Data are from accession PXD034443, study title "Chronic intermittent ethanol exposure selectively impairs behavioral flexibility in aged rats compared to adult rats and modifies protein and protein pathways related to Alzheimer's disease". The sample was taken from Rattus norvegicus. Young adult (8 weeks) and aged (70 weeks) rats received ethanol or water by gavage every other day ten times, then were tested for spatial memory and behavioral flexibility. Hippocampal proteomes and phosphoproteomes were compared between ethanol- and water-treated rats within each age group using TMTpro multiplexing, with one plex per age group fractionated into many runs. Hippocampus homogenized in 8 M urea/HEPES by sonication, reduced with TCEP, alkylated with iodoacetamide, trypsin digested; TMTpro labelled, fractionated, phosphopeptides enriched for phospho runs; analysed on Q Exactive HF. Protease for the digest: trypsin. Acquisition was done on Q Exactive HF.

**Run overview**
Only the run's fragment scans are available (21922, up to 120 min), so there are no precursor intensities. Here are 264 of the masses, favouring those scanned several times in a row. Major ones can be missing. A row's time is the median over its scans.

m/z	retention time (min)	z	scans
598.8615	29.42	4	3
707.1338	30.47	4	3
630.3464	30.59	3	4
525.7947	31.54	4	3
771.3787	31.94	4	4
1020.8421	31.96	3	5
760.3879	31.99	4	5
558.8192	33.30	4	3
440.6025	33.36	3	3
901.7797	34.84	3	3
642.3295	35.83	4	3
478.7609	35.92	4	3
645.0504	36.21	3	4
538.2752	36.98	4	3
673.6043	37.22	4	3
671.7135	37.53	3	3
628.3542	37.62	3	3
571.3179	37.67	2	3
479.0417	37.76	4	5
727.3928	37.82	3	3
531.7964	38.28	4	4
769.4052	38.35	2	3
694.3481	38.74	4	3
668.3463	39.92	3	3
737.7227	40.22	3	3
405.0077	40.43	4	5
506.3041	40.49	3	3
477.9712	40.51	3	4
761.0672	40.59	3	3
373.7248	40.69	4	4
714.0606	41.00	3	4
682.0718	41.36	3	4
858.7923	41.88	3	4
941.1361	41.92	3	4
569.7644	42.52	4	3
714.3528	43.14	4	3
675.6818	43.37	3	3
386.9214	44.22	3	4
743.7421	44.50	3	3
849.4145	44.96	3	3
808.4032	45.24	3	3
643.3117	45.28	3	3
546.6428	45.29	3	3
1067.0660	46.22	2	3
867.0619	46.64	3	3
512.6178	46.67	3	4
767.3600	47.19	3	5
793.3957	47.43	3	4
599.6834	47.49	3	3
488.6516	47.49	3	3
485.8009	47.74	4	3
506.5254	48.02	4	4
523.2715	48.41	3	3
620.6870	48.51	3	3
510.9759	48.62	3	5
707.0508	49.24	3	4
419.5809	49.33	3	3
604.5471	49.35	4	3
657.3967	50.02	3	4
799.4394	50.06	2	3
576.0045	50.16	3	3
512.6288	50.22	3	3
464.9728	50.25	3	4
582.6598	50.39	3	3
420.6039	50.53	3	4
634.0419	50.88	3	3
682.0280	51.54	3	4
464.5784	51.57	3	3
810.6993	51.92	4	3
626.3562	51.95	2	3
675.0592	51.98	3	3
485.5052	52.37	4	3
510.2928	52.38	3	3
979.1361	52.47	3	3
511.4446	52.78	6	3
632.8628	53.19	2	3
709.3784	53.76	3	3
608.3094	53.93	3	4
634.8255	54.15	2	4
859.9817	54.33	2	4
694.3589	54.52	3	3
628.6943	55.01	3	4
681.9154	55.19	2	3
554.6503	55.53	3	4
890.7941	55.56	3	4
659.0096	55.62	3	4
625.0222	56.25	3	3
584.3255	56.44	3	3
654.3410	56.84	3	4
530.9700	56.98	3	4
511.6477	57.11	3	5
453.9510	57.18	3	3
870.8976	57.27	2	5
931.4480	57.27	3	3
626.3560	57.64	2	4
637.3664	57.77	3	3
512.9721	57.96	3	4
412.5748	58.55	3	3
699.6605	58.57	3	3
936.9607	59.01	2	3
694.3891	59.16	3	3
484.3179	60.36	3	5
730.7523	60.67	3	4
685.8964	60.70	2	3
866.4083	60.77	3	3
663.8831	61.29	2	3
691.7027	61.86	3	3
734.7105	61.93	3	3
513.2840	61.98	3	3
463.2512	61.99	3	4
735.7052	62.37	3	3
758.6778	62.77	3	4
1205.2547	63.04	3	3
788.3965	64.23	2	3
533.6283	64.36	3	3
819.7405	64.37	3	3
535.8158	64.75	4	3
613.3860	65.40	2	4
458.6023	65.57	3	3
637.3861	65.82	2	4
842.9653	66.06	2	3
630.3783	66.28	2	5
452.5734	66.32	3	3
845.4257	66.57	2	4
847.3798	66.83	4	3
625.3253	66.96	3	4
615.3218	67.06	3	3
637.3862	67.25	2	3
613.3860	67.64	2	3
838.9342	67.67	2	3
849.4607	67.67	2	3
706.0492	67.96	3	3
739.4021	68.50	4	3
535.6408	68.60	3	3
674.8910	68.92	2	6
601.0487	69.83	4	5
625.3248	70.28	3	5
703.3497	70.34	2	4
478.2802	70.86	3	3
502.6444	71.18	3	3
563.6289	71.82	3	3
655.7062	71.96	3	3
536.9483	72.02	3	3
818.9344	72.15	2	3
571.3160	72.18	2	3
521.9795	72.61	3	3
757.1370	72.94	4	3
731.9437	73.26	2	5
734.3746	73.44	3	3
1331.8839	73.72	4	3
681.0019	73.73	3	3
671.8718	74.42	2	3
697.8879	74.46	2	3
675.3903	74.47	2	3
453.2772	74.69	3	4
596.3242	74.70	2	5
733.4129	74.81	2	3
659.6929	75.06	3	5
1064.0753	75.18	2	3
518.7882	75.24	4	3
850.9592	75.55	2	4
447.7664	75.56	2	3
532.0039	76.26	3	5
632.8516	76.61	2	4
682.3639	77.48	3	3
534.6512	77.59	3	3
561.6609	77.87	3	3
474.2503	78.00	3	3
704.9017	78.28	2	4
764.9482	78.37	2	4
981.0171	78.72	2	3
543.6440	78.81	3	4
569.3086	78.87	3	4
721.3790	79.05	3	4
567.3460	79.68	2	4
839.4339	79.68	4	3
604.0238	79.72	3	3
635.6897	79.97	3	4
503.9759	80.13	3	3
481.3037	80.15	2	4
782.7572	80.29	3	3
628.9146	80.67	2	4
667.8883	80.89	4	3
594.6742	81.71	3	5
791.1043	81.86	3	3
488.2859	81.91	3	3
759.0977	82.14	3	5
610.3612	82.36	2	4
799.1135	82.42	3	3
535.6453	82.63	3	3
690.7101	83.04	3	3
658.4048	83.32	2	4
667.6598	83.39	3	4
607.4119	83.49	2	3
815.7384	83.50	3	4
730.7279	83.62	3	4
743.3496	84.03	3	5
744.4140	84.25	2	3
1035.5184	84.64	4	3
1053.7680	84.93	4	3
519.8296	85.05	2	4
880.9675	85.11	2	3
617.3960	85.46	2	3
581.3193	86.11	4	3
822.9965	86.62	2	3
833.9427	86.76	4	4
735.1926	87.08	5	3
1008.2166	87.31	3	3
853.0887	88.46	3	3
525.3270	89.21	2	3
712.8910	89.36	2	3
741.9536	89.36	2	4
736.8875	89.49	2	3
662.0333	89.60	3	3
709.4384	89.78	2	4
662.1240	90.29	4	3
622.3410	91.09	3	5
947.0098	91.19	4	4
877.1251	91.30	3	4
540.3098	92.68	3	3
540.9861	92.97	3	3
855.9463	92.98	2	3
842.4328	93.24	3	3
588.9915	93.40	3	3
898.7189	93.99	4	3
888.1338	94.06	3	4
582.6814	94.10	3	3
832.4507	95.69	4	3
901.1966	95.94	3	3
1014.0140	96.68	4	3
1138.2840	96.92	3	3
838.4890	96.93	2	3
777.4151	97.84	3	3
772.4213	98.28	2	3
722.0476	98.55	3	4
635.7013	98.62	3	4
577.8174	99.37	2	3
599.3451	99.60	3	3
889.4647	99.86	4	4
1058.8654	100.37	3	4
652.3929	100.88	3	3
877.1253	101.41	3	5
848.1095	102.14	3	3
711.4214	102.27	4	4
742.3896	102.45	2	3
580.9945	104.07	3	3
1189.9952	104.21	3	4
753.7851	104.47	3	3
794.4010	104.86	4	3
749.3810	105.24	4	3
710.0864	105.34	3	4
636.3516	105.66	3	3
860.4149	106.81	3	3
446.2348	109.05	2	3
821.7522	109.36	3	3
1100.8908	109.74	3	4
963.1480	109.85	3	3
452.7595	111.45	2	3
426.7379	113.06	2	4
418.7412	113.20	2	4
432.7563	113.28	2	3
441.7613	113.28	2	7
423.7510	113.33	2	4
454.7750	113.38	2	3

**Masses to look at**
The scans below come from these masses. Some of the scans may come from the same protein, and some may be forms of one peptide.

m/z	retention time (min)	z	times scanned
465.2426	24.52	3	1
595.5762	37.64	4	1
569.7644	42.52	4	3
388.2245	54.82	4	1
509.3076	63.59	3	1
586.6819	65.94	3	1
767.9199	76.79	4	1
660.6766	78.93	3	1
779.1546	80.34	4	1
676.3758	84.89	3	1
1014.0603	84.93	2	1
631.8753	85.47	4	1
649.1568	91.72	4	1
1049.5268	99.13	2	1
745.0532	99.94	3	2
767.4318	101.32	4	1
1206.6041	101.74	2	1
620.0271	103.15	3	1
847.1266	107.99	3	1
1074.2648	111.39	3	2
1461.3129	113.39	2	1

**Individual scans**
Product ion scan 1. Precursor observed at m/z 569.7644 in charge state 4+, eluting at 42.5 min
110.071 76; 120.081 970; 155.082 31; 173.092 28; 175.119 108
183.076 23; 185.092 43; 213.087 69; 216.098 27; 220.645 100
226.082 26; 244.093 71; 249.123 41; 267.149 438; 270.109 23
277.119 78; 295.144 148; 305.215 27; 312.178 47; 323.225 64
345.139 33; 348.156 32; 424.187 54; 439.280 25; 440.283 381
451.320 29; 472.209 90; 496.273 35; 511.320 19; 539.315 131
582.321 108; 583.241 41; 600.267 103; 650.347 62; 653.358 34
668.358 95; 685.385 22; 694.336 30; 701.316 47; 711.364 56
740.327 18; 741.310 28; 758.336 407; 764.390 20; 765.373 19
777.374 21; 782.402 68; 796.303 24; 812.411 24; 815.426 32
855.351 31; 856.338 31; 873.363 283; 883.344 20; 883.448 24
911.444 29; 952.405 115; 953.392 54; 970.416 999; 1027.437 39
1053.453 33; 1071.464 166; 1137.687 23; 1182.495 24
Candidate sequences:
- (tmtpro)-FFEAYNETPDGTQC(cam)HR, high
Protein: NADH dehydrogenase [ubiquinone] 1 alpha subcomplex subunit 11 (Ndufa11, Q80W89)
Interpreted peaks:
  970.42 y8
  120.08 F immonium
  758.34 y6
  873.36 y7
  1071.46 y9
  952.41 y8-18
  175.12 y1
  600.27 y4
  472.21 y3
  277.12 FE internal
  110.07 H immonium
  244.09 NE internal
  213.09 PD internal
  953.39 y8-17
  312.18 y2
  701.32 y5
  185.09 PD-28 internal
  583.24 y4-17
  249.12 FE-28 internal
  1053.45 y9-18
  345.14 NET internal
  348.16 FEA internal
  856.34 y7-17
  855.35 y7-18
  741.31 y6-17
  305.22 whole tag
  216.10 NE-28 internal
  226.08 NE-18 internal
  1182.50 y10-18
  270.11 PDG internal
  740.33 y6-18

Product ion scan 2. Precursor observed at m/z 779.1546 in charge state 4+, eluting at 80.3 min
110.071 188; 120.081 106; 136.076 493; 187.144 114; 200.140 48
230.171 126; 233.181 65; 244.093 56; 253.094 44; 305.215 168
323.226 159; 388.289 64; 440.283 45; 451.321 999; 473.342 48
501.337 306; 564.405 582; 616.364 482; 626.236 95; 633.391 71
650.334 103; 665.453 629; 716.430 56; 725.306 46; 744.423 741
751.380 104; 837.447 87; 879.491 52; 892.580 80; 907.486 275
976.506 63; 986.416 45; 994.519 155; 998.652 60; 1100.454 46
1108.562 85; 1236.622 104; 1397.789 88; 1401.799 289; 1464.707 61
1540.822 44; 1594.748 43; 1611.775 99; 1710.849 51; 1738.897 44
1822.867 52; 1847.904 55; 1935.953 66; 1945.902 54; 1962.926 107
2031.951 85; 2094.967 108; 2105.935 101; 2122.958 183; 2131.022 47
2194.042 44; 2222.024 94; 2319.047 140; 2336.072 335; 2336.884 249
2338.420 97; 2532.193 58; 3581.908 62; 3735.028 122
Candidate sequences:
- (tmtpro)-PVDQYSNQNNFVHDC(cam)VNITIK(tmtpro), high
Protein: Major prion protein (Prnp, P13852)
Interpreted peaks:
  451.32 y1
  744.42 b4
  665.45 y3
  564.41 y2
  136.08 Y immonium
  616.36 b3
  2336.07 b17
  501.34 b2
  907.49 b5
  110.07 H immonium
  2122.96 b15
  305.22 whole tag
  994.52 b6
  2319.05 b17-17
  2094.97 a15
  1962.93 b14
  120.08 F immonium
  1236.62 b8
  2105.94 b15-17
  1611.78 b11
  2222.02 b16
  1108.56 b7
  892.58 y5
  976.51 b6-18
  1464.71 b10
  2532.19 b19-18
  244.09 DQ internal
  716.43 a4
  1847.90 b13
  1945.90 b14-17
  879.49 a5
  1710.85 b12
  473.34 a2
  2194.04 a16
  253.09 HD internal
  1594.75 b11-17

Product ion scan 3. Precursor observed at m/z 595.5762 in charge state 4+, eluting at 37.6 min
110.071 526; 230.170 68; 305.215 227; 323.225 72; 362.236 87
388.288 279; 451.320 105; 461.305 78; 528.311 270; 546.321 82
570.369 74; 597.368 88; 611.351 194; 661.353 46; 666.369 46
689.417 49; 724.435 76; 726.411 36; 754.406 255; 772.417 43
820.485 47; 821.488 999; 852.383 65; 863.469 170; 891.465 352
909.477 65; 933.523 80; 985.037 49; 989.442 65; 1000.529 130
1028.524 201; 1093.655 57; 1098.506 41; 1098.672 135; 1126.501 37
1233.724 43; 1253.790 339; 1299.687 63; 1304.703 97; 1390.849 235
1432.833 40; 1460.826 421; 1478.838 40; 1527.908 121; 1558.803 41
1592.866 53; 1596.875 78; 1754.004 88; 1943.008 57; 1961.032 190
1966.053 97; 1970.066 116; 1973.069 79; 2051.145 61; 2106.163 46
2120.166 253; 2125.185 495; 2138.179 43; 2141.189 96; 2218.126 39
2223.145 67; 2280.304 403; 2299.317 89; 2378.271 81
Candidate sequences:
- (tmtpro)-GPS(ph)PEHHK(tmtpro)PLC(cam)K(tmtpro), high
Protein: Coiled-coil domain containing 85A (Ccdc85a, A0ABK0LS67)
Interpreted peaks:
  821.49 y4
  110.07 H immonium
  1460.83 b8-98
  891.47 b6-98
  1253.79 y5
  528.31 b3-98
  754.41 b5-98
  1390.85 y6
  305.22 whole tag
  1028.52 b7-98
  611.35 y2
  1000.53 y11-18(2+)
  1527.91 y7
  451.32 y1
  1754.00 y9
  362.24 b1
  933.52 PEHHK(tmtpro) internal
  724.44 y3
  570.37 HK(tmtpro) internal
  989.44 b6
  852.38 b5
  1558.80 b8
  1098.51 a7
  1126.50 b7

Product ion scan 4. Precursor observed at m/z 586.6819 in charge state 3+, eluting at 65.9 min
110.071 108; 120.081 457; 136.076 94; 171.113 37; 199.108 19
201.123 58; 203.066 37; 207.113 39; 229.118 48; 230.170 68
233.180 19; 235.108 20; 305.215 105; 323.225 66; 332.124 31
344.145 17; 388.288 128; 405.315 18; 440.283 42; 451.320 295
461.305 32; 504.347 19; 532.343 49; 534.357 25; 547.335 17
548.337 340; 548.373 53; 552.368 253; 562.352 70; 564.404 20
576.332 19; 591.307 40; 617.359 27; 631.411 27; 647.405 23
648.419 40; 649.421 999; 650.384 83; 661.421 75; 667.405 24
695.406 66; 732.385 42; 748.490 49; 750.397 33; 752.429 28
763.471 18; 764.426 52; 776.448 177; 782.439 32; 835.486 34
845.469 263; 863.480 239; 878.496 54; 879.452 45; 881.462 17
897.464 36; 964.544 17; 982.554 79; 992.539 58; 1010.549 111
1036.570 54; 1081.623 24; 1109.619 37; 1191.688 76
Candidate sequences:
- K(tmtpro)DIDSFVPTK(tmtpro), fairly high
Protein: Dihydrolipoyllysine-residue acetyltransferase component of pyruvate dehydrogenase complex, mitochondrial (Dlat, P08461)
Interpreted peaks:
  649.42 y3
  120.08 F immonium
  548.34 b2
  451.32 y1
  845.47 b5-18
  552.37 y2
  863.48 b5
  776.45 b4
  1010.55 b6
  305.22 whole tag
  982.55 a6
  661.42 b3
  201.12 DI-28 internal
  992.54 b6-18
  748.49 y4
  229.12 DI internal
  207.11 SF-28 internal
  203.07 DS internal
  171.11 PT-28 internal
  1109.62 b7
  835.49 a5
  631.41 y3-18
  534.36 y2-18
  1081.62 a7
  235.11 SF internal
  199.11 PT internal
  405.32 a1
  344.15 DID internal

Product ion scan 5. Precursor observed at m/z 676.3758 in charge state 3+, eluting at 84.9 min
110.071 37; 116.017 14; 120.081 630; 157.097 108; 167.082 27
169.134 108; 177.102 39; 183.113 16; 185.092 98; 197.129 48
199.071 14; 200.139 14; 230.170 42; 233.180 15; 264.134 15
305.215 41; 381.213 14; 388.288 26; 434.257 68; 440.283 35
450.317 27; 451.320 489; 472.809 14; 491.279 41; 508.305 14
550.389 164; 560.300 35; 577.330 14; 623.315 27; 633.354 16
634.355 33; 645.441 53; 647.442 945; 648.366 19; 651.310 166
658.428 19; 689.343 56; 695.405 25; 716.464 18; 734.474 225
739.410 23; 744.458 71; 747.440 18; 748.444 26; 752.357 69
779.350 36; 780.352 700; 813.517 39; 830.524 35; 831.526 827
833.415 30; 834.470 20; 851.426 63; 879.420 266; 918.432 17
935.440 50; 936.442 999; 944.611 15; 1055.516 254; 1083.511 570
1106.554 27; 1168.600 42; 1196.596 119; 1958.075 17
Candidate sequences:
- (tmtpro)-EGC(cam)EVGFIPSPVK(tmtpro), high
Protein: Voltage-dependent L-type calcium channel subunit beta-1 (Cacnb1, P54283)
Interpreted peaks:
  936.44 b6
  647.44 y3
  831.53 y5
  780.35 b4
  120.08 F immonium
  1083.51 b7
  451.32 y1
  879.42 b5
  1055.52 a7
  734.47 y4
  651.31 b3
  550.39 y2
  1196.60 b8
  157.10 VG internal
  169.13 PV-28 internal
  185.09 PS internal
  752.36 a4
  434.26 b1
  851.43 a5
  197.13 PV internal
  1168.60 a8
  491.28 b2
  305.22 whole tag
  813.52 y5-18
  167.08 PS-18 internal
  623.32 a3
  716.46 y4-18
  918.43 b6-18
  944.61 y6
  472.81 y6(2+)
  381.21 PSPV internal

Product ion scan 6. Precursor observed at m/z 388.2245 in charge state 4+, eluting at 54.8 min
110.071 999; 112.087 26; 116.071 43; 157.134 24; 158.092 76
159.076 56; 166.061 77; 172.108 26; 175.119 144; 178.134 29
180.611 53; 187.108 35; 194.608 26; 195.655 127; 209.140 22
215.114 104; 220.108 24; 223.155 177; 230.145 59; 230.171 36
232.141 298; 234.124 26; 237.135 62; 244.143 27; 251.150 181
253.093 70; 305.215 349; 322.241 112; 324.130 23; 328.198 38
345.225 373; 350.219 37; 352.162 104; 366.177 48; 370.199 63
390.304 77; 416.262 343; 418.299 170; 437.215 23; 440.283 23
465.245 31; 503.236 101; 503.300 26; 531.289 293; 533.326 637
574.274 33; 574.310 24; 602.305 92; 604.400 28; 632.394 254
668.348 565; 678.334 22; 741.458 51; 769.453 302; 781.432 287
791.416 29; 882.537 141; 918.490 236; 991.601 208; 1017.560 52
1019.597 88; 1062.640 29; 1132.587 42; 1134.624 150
Candidate sequences:
- (tmtpro)-IDVHLHDALGR, high
Protein: Threonine--tRNA ligase, mitochondrial (Tars2, Q68FW7)
Interpreted peaks:
  110.07 H immonium
  533.33 b2
  668.35 y6
  345.23 y3
  305.22 whole tag
  416.26 y4
  769.45 b4
  232.14 y2
  531.29 y5
  781.43 y7
  632.39 b3
  918.49 y8
  991.60 a6
  251.15 HL internal
  223.16 HL-28 internal
  418.30 b1
  1134.62 b7
  175.12 y1
  882.54 b5
  352.16 DVH internal
  215.11 y2-17
  503.24 HLHD internal
  1019.60 b6
  390.30 a1
  158.09 y1-17
  253.09 HD internal
  237.14 VH internal
  1017.56 y9
  741.46 a4
  366.18 LHD internal
  1132.59 y10
  328.20 y3-17
  350.22 VHL internal
  465.25 DVHL internal
  604.40 a3
  112.09 R-17 immonium
  437.22 LHDA internal
  324.13 HDA internal
  209.14 VH-28 internal

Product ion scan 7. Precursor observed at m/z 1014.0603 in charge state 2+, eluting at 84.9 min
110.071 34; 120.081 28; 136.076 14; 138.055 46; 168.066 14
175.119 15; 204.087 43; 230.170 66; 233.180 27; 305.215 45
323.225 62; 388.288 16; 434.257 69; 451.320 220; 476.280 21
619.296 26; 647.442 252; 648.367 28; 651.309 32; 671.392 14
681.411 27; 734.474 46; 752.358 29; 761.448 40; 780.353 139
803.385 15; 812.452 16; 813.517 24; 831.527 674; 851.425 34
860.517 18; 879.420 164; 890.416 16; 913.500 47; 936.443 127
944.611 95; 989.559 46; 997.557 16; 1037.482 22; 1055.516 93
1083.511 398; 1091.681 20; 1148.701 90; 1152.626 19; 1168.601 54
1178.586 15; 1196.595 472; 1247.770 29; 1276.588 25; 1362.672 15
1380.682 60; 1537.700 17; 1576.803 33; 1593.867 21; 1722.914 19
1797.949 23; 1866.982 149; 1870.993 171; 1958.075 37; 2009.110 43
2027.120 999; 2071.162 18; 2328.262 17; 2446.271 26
The same neutral mass as scan 5, at another charge and at about the same time. The peaks in common include that scan's b6, b7, b8, y1, y3, y4, y5 and y6.
Candidate sequences:
- (tmtpro)-EGC(cam)EVGFIPSPVK(tmtpro), high
Protein: Voltage-dependent L-type calcium channel subunit beta-1 (Cacnb1, P54283)
Interpreted peaks:
  2027.12 parent
  831.53 y5
  1196.60 b8
  1083.51 b7
  647.44 y3
  451.32 y1
  879.42 b5
  780.35 b4
  936.44 b6
  944.61 y6
  1055.52 a7
  1148.70 y8
  434.26 b1
  1380.68 b10
  1168.60 a8
  734.47 y4
  305.22 whole tag
  851.43 a5
  1576.80 b12
  651.31 b3
  1247.77 y9
  752.36 a4
  120.08 F immonium
  813.52 y5-18
  1593.87 y12
  1091.68 y7
  1362.67 b10-18
  1178.59 b8-18

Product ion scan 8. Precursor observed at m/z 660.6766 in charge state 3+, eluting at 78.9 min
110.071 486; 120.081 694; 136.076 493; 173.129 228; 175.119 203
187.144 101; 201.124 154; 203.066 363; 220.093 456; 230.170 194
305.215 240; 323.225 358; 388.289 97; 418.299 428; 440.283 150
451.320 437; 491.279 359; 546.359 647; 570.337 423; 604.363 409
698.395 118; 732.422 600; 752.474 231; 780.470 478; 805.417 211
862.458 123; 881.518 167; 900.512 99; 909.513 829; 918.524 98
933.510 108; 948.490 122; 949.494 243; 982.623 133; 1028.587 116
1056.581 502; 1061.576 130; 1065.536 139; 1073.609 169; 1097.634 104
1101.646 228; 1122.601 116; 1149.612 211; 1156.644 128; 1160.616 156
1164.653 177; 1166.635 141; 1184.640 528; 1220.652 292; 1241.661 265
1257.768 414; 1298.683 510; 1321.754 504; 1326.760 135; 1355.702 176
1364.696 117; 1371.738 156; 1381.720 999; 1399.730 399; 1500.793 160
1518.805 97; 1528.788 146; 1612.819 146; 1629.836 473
Candidate sequences:
- (tmtpro)-LQPHEFQGGTFTISN, high
Protein: Dihydrolipoyllysine-residue acetyltransferase component of pyruvate dehydrogenase complex, mitochondrial (Dlat, P08461)
Interpreted peaks:
  1381.72 b10-18
  909.51 b5
  120.08 F immonium
  546.36 b2
  1184.64 b7
  1298.68 b9
  1056.58 b6
  110.07 H immonium
  780.47 b4
  1629.84 b12-18
  220.09 y2
  418.30 b1
  1399.73 b10
  203.07 y2-17
  1241.66 b8
  305.22 whole tag
  752.47 a4
  173.13 IS-28 internal
  881.52 a5
  1371.74 a10
  201.12 IS internal
  1528.79 b11-18
  1166.64 b7-18
  1156.64 a7
  1028.59 a6

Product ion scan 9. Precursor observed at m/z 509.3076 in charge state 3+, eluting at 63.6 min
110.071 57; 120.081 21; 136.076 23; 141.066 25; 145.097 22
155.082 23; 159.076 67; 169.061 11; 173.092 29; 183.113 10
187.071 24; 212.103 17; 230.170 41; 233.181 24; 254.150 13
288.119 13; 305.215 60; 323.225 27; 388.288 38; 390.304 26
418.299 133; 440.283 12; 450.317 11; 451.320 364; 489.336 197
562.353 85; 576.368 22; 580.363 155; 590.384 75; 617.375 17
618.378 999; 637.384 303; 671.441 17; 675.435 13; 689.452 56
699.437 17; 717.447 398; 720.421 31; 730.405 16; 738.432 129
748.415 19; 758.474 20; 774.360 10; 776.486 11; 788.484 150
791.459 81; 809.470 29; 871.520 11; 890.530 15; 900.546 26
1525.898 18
Candidate sequences:
- (tmtpro)-LAEVATGEK(tmtpro), high
Protein: 14-3-3 protein gamma (Ywhag, P61983)
Interpreted peaks:
  618.38 b3
  717.45 b4
  451.32 y1
  637.38 y3
  489.34 b2
  580.36 y2
  788.48 b5
  418.30 b1
  738.43 y4
  562.35 y2-18
  791.46 y5-18
  590.38 a3
  159.08 TG internal
  305.22 whole tag
  689.45 a4
  720.42 y4-18
  809.47 y5
  173.09 AT internal
  390.30 a1
  141.07 TG-18 internal
  187.07 GE internal
  155.08 AT-18 internal
  145.10 AT-28 internal
  699.44 b4-18
  890.53 y6-18
  288.12 TGE internal
  871.52 b6-18
  169.06 GE-18 internal

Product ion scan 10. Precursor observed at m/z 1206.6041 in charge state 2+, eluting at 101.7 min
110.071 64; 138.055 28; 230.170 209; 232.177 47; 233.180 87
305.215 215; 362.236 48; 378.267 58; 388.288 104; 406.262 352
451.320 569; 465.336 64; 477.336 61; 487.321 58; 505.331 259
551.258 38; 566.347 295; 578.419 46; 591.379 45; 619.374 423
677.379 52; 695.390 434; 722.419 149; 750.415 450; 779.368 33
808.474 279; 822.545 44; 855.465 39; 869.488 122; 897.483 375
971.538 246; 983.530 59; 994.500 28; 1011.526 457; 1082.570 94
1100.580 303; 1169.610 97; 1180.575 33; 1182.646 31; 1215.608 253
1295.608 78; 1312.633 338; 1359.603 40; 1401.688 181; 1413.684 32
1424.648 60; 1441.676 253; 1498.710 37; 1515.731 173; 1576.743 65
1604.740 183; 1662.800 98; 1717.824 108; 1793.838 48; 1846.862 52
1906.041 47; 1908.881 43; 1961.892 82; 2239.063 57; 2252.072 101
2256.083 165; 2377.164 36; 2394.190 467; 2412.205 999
Candidate sequences:
- (tmtpro)-TVNMFNWDEYIEDK(tmtpro), high
Protein: Sodium channel protein type 2 subunit alpha (Scn2a, P04775)
Interpreted peaks:
  2412.21 parent
  451.32 y1
  1011.53 b6
  750.42 b4
  695.39 y3
  619.37 b3
  897.48 b5
  406.26 b1
  1312.63 b8
  1100.58 y6
  566.35 y2
  808.47 y4
  505.33 b2
  1215.61 y7
  1441.68 b9
  971.54 y5
  305.22 whole tag
  1604.74 b10
  1401.69 y8
  1515.73 y9
  722.42 a4
  869.49 a5
  1717.82 b11
  1662.80 y10
  1082.57 y6-18
  1961.89 b13
  1295.61 b8-17
  1576.74 a10
  477.34 a2
  1424.65 b9-17
  983.53 a6
  487.32 b2-18
  378.27 a1
  1846.86 b12
  677.38 y3-18
  1793.84 y11
  591.38 a3
  1498.71 y9-17
  1180.58 b7-17
  1413.68 a9
  994.50 b6-17

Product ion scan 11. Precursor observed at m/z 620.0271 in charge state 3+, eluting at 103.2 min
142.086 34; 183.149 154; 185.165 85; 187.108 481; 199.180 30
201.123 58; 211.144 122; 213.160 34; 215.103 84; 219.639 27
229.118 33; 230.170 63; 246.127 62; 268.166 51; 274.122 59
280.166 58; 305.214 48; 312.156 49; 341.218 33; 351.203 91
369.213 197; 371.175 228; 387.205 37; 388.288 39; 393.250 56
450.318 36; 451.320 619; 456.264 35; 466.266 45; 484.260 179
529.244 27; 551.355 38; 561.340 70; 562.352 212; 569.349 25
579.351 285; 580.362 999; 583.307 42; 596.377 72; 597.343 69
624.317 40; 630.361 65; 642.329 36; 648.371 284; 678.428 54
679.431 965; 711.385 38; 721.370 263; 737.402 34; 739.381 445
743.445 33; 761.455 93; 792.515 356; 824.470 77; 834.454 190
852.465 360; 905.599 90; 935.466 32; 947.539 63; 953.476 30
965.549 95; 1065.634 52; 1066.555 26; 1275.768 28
Candidate sequences:
- DVPLGTPLC(cam)IIVEK(tmtpro), high
Protein: Dihydrolipoyllysine-residue acetyltransferase component of pyruvate dehydrogenase complex, mitochondrial (Dlat, P08461)
Interpreted peaks:
  580.36 y2
  679.43 y3
  451.32 y1
  187.11 a2
  792.52 y4
  579.35 PLGTPL internal
  371.18 PLC(cam) internal
  562.35 y2-18
  369.21 PLGT internal
  484.26 PLC(cam)I internal
  183.15 PL-28 internal
  211.14 PL internal
  905.60 y5
  185.17 IV-28 internal
  215.10 b2
  597.34 PLC(cam)II internal
  246.13 LC(cam)-28 internal
  274.12 LC(cam) internal
  201.12 VE-28 internal
  1065.63 y6
  268.17 PLG internal
  312.16 b3
  305.21 whole tag
  466.27 PLGTP internal
  583.31 b6
  387.21 LC(cam)I internal
  213.16 IV internal
  229.12 VE internal
  935.47 b9-18
  953.48 b9
  1275.77 y8
  1066.56 b10

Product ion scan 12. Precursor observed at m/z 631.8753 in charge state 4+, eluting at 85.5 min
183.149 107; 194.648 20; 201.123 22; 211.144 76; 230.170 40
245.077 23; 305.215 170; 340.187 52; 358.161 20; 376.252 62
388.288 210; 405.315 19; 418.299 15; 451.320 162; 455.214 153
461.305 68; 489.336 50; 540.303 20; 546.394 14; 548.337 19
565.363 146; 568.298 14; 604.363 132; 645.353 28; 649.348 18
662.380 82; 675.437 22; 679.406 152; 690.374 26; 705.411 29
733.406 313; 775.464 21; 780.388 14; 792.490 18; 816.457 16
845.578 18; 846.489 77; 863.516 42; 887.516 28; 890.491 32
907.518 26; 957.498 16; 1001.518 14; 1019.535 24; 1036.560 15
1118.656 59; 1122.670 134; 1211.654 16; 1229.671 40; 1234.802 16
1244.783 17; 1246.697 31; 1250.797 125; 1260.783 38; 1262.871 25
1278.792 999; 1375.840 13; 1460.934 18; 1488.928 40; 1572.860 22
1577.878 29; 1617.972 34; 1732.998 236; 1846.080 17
Candidate sequences:
- (tmtpro)-ALDEIK(tmtpro)PLEDLNNK(tmtpro), high
Protein: Sodium channel protein type 2 subunit alpha (Scn2a, P04775)
Interpreted peaks:
  1278.79 b6
  733.41 b4
  1733.00 b10
  305.22 whole tag
  451.32 y1
  455.21 PLED internal
  679.41 y3
  565.36 y2
  604.36 b3
  1250.80 a6
  183.15 PL-28 internal
  662.38 y3-17
  846.49 b5
  211.14 PL internal
  376.25 b1
  340.19 PLE internal
  489.34 b2
  1229.67 y8-17
  1488.93 b8
  1260.78 b6-18
  1617.97 b9
  890.49 y5-17
  1246.70 y8
  705.41 a4
  907.52 y5
  1019.54 y6-17
  245.08 DE internal
  675.44 EIK(tmtpro) internal
  775.46 y4-17
  358.16 LDE internal
  548.34 y2-17
  1460.93 a8
  792.49 y4
  1846.08 b11
  1036.56 y6
  568.30 PLEDL internal
  546.39 IK(tmtpro) internal
  1375.84 b7

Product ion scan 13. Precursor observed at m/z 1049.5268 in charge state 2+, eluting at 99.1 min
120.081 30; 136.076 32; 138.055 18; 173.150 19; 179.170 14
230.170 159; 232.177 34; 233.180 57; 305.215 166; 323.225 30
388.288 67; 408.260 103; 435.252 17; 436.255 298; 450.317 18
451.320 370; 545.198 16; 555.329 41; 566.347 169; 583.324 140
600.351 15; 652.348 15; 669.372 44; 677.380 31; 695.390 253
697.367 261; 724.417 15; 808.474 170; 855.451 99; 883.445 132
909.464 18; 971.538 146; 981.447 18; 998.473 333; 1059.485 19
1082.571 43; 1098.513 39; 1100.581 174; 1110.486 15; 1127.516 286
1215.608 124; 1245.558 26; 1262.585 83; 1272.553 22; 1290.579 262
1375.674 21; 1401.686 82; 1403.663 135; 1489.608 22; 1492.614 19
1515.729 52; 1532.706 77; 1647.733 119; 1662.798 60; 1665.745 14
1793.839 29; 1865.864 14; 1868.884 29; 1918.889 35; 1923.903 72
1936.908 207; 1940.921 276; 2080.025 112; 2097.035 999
Compared with scan 10, the neutral mass is about 314.15 Da lighter. Recurring here: that scan's y3, y4, y5, y6, y7, y8, y9 and y10. Shifted by that mass: that scan's b4 to 436.26 (b1 here), b5 to 583.32 (b2 here), b6 to 697.37 (b3 here), b8 to 998.47 (b5 here), b9 to 1127.52 (b6 here).
Candidate sequences:
- (tmtpro)-MFNWDEYIEDK(tmtpro), high
Protein: Sodium channel protein type 2 subunit alpha (Scn2a, P04775)
Interpreted peaks:
  451.32 y1
  998.47 b5
  436.26 b1
  1127.52 b6
  1290.58 b7
  697.37 b3
  695.39 y3
  1100.58 y6
  808.47 y4
  566.35 y2
  305.22 whole tag
  971.54 y5
  583.32 b2
  1403.66 b8
  883.45 b4
  1215.61 y7
  1647.73 b10
  408.26 a1
  855.45 a4
  1262.59 a7
  1401.69 y8
  1532.71 b9
  1662.80 y10
  1515.73 y9
  669.37 a3
  1082.57 y6-18
  555.33 a2
  136.08 Y immonium
  677.38 y3-18
  120.08 F immonium
  1375.67 a8
  981.45 b5-17
  545.20 NWDE internal
  1110.49 b6-17

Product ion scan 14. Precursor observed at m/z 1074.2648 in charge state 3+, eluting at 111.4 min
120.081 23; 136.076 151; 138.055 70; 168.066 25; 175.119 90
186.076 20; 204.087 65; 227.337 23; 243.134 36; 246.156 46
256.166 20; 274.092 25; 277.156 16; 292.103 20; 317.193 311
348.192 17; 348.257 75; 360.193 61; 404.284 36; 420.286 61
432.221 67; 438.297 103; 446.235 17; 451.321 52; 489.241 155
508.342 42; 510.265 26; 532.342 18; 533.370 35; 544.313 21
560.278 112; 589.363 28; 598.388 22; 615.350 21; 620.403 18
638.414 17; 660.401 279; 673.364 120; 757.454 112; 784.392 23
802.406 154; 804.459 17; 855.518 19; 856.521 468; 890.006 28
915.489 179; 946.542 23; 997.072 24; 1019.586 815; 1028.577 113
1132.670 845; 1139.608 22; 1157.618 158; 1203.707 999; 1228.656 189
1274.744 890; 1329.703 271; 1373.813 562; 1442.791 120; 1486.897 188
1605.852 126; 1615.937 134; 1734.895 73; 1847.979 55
Candidate sequences:
- (tmtpro)-VGAGAPVYLAAVLEYLTAEILELAGN(deam)AAR, high
Protein: Histone H2A type 1-C (P0C169) (or a close relative)
Interpreted peaks:
  1203.71 b10
  1274.74 b11
  1132.67 b9
  1019.59 b8
  1373.81 b12
  856.52 b7
  317.19 y3
  660.40 b5
  1329.70 y13
  1228.66 y12
  1486.90 b13
  915.49 y9
  1157.62 y11
  489.24 y5
  802.41 y8
  136.08 Y immonium
  1615.94 b14
  1605.85 y15
  1442.79 y14
  673.36 y7
  1028.58 y10
  757.45 b6
  560.28 y6
  175.12 y1
  1734.90 y16
  432.22 y4
  360.19 PVY internal
  1847.98 y17
  246.16 y2
  243.13 LE internal
  404.28 b1
  589.36 b4
  784.39 y8-18
  1139.61 y11-18
  544.31 PVYLA internal
  615.35 PVYLAA internal
  256.17 LAA internal
  532.34 b3
  348.19 YLA internal
  277.16 YL internal

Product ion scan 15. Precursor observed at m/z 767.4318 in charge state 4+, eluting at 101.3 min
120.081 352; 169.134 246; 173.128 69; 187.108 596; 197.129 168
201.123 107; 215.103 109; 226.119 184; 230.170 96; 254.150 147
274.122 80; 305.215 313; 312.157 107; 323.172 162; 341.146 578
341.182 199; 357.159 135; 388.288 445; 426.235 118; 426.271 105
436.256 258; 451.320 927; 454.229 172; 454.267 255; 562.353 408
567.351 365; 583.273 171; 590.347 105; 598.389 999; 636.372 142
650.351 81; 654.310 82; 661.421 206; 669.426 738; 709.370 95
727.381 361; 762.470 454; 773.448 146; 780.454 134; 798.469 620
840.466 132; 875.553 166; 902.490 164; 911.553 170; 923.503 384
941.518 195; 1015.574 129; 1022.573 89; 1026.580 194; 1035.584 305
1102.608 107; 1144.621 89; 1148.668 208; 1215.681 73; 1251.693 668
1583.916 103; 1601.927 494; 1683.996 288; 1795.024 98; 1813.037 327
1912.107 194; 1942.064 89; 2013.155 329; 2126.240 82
Candidate sequences:
- DVPVGSIIC(cam)ITVEK(tmtpro)PQDIEAFK(tmtpro), high
Protein: Dihydrolipoyllysine-residue acetyltransferase component of pyruvate dehydrogenase complex, mitochondrial (Dlat, P08461)
Interpreted peaks:
  598.39 y2
  451.32 y1
  669.43 y3
  1251.69 y8
  798.47 y4
  187.11 a2
  341.15 PQD internal
  762.47 TVEK(tmtpro) internal
  562.35 EK(tmtpro) internal
  567.35 PVGSII internal
  120.08 F immonium
  2013.16 y12
  1813.04 y10
  305.22 whole tag
  1684.00 y9
  454.27 PVGSI internal
  169.13 VP-28 internal
  661.42 VEK(tmtpro) internal
  341.18 PVGS internal
  1912.11 y11
  1026.58 y6
  226.12 PQ internal
  454.23 PQDI internal
  583.27 PQDIE internal
  911.55 y5
  197.13 VP internal
  254.15 PVG internal
  773.45 K(tmtpro)PQD internal
  780.45 y4-18
  215.10 b2
  201.12 SI internal
  312.16 b3
  1795.02 y10-18
  654.31 PQDIEA internal
  2126.24 y13
  650.35 b7-18
  274.12 IC(cam) internal
  173.13 SI-28 internal

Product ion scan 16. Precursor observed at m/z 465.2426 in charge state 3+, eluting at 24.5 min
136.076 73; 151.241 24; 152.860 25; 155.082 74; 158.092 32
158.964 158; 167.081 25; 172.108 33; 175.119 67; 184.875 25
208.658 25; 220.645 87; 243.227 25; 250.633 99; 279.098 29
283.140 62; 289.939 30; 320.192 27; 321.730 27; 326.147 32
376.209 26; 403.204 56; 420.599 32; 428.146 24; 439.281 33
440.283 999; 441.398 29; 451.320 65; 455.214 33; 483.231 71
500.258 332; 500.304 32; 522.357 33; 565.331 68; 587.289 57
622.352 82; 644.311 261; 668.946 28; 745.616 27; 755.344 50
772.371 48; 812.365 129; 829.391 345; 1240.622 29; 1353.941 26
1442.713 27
Candidate sequences:
- (tmtpro)-YPGQGSPGGNR, high
Protein: Major prion protein (Prnp, P13852)
Interpreted peaks:
  440.28 a1
  829.39 y9
  500.26 y5
  644.31 y7
  812.37 y9-17
  250.63 y5(2+)
  622.35 b3
  155.08 PG internal
  136.08 Y immonium
  483.23 y5-17
  565.33 b2
  175.12 y1
  283.14 PGQ internal
  587.29 y6
  403.20 y4
  755.34 y8-17
  772.37 y8
  455.21 y10-17(2+)
  158.09 y1-17
  326.15 PGGN internal

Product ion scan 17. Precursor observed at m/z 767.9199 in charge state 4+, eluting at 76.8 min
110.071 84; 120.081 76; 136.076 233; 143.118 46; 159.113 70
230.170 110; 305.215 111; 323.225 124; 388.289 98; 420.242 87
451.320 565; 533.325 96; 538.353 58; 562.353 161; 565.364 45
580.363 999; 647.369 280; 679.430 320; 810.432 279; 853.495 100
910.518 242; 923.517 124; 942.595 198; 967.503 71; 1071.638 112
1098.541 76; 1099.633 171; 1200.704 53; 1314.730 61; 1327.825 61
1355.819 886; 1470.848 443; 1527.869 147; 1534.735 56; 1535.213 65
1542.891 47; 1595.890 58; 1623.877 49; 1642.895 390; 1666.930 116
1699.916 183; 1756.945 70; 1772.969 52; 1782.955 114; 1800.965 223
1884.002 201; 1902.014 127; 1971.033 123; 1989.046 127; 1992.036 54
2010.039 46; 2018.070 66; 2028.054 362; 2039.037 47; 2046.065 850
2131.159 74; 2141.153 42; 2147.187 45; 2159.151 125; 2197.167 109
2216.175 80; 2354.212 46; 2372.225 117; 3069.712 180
Candidate sequences:
- (tmtpro)-DLNYLK(tmtpro)DGN(deam)GTTSGIGSSVEK(tmtpro), fairly high
Protein: Sodium channel protein type 2 subunit alpha (Scn2a, P04775)
Interpreted peaks:
  580.36 y2
  1355.82 b6
  2046.07 b14
  451.32 y1
  1470.85 b7
  1642.90 b9
  2028.05 b14-18
  679.43 y3
  647.37 b3
  810.43 b4
  910.52 y6
  136.08 Y immonium
  1800.97 b11
  1884.00 b12-18
  1699.92 b10
  562.35 y2-18
  1527.87 b8
  1989.05 b13
  1902.01 b12
  2159.15 b15
  923.52 b5
  1971.03 b13-18
  2372.23 b18-18
  1782.96 b11-18
  305.22 whole tag
  853.50 y5
  533.33 b2
  420.24 b1
  2216.18 b16
  2131.16 a15
  2018.07 a14
  1327.83 a6
  1772.97 a11
  2141.15 b15-18

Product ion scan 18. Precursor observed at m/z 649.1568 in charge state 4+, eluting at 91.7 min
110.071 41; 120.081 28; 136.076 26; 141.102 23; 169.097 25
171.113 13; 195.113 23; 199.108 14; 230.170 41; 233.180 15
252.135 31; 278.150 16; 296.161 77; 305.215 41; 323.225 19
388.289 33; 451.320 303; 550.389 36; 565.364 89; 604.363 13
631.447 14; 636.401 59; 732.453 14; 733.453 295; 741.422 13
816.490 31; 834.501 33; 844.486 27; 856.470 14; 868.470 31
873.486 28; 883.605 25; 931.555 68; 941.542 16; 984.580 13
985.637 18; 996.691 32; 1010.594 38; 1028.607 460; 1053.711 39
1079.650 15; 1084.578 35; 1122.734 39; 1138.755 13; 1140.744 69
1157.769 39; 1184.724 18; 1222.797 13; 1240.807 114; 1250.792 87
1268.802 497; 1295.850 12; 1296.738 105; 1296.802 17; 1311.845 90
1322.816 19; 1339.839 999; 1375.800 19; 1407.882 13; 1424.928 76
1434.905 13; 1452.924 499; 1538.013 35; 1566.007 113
Candidate sequences:
- (tmtpro)-RPLLVLGSQALLPPTPANK(tmtpro), high
Protein: 2-hydroxyacyl-CoA lyase 2 (Ilvbl, A6K931)
Interpreted peaks:
  1339.84 b10
  1452.92 b11
  1268.80 b9
  1028.61 y7
  451.32 y1
  733.45 y4
  1240.81 a9
  1566.01 b12
  1311.85 a10
  565.36 y2
  1250.79 b9-18
  296.16 PPT internal
  1424.93 a11
  1140.74 b8
  931.56 y6
  636.40 y3
  305.22 whole tag
  1122.73 b8-18
  1053.71 b7
  1010.59 y7-18
  1538.01 a12
  834.50 y5
  996.69 b6
  816.49 y5-18
  169.10 PA internal
  883.61 b5
  195.11 PP internal
  141.10 PA-28 internal
  1322.82 b10-17
  278.15 PPT-18 internal
  199.11 PT internal
  1434.91 b11-18
  171.11 LG internal

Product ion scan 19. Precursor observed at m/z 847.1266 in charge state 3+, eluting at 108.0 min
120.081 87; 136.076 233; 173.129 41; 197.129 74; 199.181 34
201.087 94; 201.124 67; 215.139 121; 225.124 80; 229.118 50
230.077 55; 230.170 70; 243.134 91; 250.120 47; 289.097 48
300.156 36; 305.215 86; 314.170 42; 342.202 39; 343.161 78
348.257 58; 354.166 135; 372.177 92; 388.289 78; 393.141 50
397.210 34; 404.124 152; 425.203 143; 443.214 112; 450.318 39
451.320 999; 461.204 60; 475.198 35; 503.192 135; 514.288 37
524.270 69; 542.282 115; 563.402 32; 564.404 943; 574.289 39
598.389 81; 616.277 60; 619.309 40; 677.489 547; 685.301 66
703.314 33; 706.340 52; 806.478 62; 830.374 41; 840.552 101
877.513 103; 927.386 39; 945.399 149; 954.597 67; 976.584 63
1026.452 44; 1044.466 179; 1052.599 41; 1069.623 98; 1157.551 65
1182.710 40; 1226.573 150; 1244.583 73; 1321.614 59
Candidate sequences:
- ELEAVC(cam)QDVLSLLDNYLIK(tmtpro), high
Protein: 14-3-3 protein gamma (Ywhag, P61983)
Interpreted peaks:
  451.32 y1
  564.40 y2
  677.49 y3
  136.08 Y immonium
  1044.47 b9
  404.12 C(cam)QD internal
  1226.57 b11-18
  945.40 b8
  425.20 b4-18
  503.19 VC(cam)QD internal
  354.17 b3-18
  215.14 a2
  542.28 b5
  443.21 b4
  840.55 y4
  1069.62 y6
  201.09 EA internal
  372.18 b3
  243.13 b2
  305.22 whole tag
  225.12 b2-18
  343.16 QDV internal
  1244.58 b11
  524.27 b5-18
  201.12 LS internal
  954.60 y5
  1157.55 b10
  230.08 DN internal
  229.12 LD internal
  393.14 DNY internal
  289.10 C(cam)Q internal
  1026.45 b9-18
  314.17 LEA internal
  173.13 LS-28 internal
  830.37 b7
  1052.60 y6-17
  1182.71 y7
  342.20 LLD internal
  927.39 b8-18
  514.29 a5
  300.16 EAV internal

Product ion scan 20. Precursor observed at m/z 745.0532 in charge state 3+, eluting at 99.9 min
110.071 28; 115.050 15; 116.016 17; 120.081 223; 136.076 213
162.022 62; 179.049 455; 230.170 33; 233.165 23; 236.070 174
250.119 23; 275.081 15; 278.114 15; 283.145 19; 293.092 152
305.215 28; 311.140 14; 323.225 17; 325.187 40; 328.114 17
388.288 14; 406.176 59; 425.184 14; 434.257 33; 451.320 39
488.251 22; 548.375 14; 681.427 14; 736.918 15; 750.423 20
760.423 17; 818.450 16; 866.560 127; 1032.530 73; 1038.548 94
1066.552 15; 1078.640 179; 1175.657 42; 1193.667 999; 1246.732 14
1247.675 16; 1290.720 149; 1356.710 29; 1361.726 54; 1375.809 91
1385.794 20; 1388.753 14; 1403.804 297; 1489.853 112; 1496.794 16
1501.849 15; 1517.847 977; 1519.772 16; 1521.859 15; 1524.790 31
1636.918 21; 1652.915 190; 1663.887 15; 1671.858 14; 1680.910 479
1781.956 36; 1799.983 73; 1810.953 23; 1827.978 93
Candidate sequences:
- (tmtpro)-EK(tmtpro)PDDPLNYFIGGC(cam), high
Protein: NADH dehydrogenase [ubiquinone] 1 alpha subcomplex subunit 11 (Ndufa11, Q80W89)
Interpreted peaks:
  1193.67 b5
  1517.85 b8
  1680.91 b9
  179.05 y1
  1403.80 b7
  120.08 F immonium
  136.08 Y immonium
  1652.92 a9
  1078.64 b4
  236.07 y2
  293.09 y3
  1290.72 b6
  866.56 b2
  1489.85 a8
  1827.98 b10
  1375.81 a7
  1799.98 a10
  406.18 y4
  1175.66 b5-18
  325.19 PLN internal
  434.26 b1
  305.22 whole tag
  1810.95 b10-17
  250.12 NY-28 internal
  488.25 PLNY internal
  1385.79 b7-18
  750.42 b8-18(2+)
  283.15 YF-28 internal
  328.11 PDD internal
  278.11 NY internal
  115.05 GG internal
  1663.89 b9-17
  275.08 y3-18
  311.14 YF internal
  425.18 NYF internal

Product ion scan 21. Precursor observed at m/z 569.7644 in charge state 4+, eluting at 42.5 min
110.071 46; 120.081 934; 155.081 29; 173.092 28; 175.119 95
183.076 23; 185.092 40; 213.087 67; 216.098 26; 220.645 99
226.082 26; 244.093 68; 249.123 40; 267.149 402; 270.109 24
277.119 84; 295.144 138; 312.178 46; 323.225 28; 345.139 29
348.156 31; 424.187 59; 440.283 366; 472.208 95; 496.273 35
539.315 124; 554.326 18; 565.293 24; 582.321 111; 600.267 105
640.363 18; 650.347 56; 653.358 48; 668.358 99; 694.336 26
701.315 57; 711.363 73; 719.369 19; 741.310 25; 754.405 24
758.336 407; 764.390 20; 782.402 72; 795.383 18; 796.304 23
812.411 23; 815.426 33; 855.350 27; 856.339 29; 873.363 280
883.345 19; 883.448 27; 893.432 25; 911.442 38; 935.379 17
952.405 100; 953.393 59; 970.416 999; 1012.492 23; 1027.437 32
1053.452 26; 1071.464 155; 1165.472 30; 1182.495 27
The same precursor as scan 1 and at about the same time. The peaks in common include scan 1's y2, y3, y4, y5, y6, y7, y8 and y9.
Candidate sequences:
- (tmtpro)-FFEAYNETPDGTQC(cam)HR, high
Protein: NADH dehydrogenase [ubiquinone] 1 alpha subcomplex subunit 11 (Ndufa11, Q80W89)
Interpreted peaks:
  970.42 y8
  120.08 F immonium
  758.34 y6
  873.36 y7
  1071.46 y9
  600.27 y4
  952.41 y8-18
  472.21 y3
  175.12 y1
  277.12 FE internal
  244.09 NE internal
  213.09 PD internal
  953.39 y8-17
  701.32 y5
  110.07 H immonium
  312.18 y2
  249.12 FE-28 internal
  185.09 PD-28 internal
  348.16 FEA internal
  345.14 NET internal
  856.34 y7-17
  1182.50 y10-18
  855.35 y7-18
  216.10 NE-28 internal
  226.08 NE-18 internal
  1053.45 y9-18
  741.31 y6-17
  270.11 PDG internal

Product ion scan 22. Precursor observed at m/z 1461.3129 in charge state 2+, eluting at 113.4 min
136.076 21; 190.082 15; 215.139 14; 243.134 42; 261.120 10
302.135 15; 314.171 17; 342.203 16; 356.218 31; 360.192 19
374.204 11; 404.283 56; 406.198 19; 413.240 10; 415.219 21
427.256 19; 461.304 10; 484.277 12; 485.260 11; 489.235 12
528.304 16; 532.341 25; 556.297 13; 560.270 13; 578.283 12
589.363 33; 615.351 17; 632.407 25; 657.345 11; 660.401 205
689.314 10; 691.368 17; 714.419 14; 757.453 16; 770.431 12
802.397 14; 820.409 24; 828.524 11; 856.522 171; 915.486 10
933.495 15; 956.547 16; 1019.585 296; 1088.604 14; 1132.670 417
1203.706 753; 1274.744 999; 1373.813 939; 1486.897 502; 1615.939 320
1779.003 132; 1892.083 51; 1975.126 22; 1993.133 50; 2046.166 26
Against scan 14, the neutral mass is about 299.16 Da lighter. The peaks in common include scan 14's b7, b8, b9, b10, b11, b12, b13 and b14. Shifted by that mass: scan 14's y5 to 190.08 (y2 here), y6 to 261.12 (y3 here), y7 to 374.20 (y4 here).
Candidate sequences:
- (tmtpro)-VGAGAPVYLAAVLEYLTAEILELAGN, high
Protein: Histone H2A type 1-C (P0C169) (or a close relative)
Interpreted peaks:
  1274.74 b11
  1373.81 b12
  1203.71 b10
  1486.90 b13
  1132.67 b9
  1615.94 b14
  1019.59 b8
  660.40 b5
  856.52 b7
  1779.00 b15
  404.28 b1
  1892.08 b16
  1993.13 b17
  243.13 LE internal
  589.36 b4
  356.22 EIL internal
  2046.17 b18-18
  532.34 b3
  632.41 a5
  1975.13 b17-18
  136.08 Y immonium
  415.22 LTAE internal
  360.19 PVY internal
  406.20 LEY internal
  427.26 AEIL internal
  615.35 PVYLAA internal
  314.17 AEI internal
  342.20 VLE internal
  757.45 b6
  302.14 TAE internal
  190.08 y2
  215.14 LT internal
  828.52 a7
  374.20 y4
  485.26 EILE internal
  461.30 b2
  413.24 AVLE internal
  261.12 y3

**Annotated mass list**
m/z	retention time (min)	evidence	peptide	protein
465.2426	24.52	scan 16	(tmtpro)-YPGQGSPGGNR	Prnp
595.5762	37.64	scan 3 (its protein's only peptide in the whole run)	(tmtpro)-GPS(ph)PEHHK(tmtpro)PLC(cam)K(tmtpro)	Ccdc85a (rests on one peptide)
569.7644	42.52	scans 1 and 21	(tmtpro)-FFEAYNETPDGTQC(cam)HR	Ndufa11
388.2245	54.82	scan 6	(tmtpro)-IDVHLHDALGR	Tars2
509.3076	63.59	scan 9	(tmtpro)-LAEVATGEK(tmtpro)	Ywhag
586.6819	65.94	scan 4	K(tmtpro)DIDSFVPTK(tmtpro)	Dlat
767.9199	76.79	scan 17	(tmtpro)-DLNYLK(tmtpro)DGN(deam)GTTSGIGSSVEK(tmtpro)	Scn2a
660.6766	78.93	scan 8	(tmtpro)-LQPHEFQGGTFTISN	Dlat
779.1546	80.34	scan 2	(tmtpro)-PVDQYSNQNNFVHDC(cam)VNITIK(tmtpro)	Prnp
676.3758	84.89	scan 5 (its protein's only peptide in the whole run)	(tmtpro)-EGC(cam)EVGFIPSPVK(tmtpro)	Cacnb1 (rests on one peptide)
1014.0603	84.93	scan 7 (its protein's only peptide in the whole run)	(tmtpro)-EGC(cam)EVGFIPSPVK(tmtpro)	Cacnb1 (rests on one peptide)
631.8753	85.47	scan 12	(tmtpro)-ALDEIK(tmtpro)PLEDLNNK(tmtpro)	Scn2a
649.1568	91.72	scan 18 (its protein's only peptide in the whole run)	(tmtpro)-RPLLVLGSQALLPPTPANK(tmtpro)	Ilvbl (rests on one peptide)
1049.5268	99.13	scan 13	(tmtpro)-MFNWDEYIEDK(tmtpro)	Scn2a
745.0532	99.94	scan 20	(tmtpro)-EK(tmtpro)PDDPLNYFIGGC(cam)	Ndufa11
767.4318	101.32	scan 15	DVPVGSIIC(cam)ITVEK(tmtpro)PQDIEAFK(tmtpro)	Dlat
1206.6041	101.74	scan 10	(tmtpro)-TVNMFNWDEYIEDK(tmtpro)	Scn2a
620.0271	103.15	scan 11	DVPLGTPLC(cam)IIVEK(tmtpro)	Dlat
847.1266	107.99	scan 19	ELEAVC(cam)QDVLSLLDNYLIK(tmtpro)	Ywhag
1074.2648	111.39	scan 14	(tmtpro)-VGAGAPVYLAAVLEYLTAEILELAGN(deam)AAR	Histone H2A type 1-C (P0C169) (or a close relative)
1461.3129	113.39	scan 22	(tmtpro)-VGAGAPVYLAAVLEYLTAEILELAGN	Histone H2A type 1-C (P0C169) (or a close relative)

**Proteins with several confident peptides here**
- Scans 1, 20 and 21: 2 peptides of NADH dehydrogenase [ubiquinone] 1 alpha subcomplex subunit 11 (Ndufa11, Q80W89). These scans cover residues 5-20 and 82-95 of its 141 residues.
- Scans 2 and 16: 2 peptides of Major prion protein (Prnp, P13852). These scans cover residues 38-48 and 165-185 of its 254 residues.
- Scans 4, 8, 11 and 15: 4 peptides of Dihydrolipoyllysine-residue acetyltransferase component of pyruvate dehydrogenase complex, mitochondrial (Dlat, P08461). These scans cover residues 147-168, 273-286, 373-382 and 538-552 of its 632 residues.
- Scans 9 and 19: 2 peptides of 14-3-3 protein gamma (Ywhag, P61983). These scans cover residues 92-110 and 134-142 of its 247 residues.
- Scans 10, 12, 13 and 17: 4 peptides of Sodium channel protein type 2 subunit alpha (Scn2a, P04775). These scans cover residues 310-323, 1035-1048 and 1064-1084 of its 2005 residues.
- Scans 14 and 22: 2 peptides of Histone H2A type 1-C (P0C169). These scans cover residues 44-72 of its 130 residues. Each could also come from a close relative.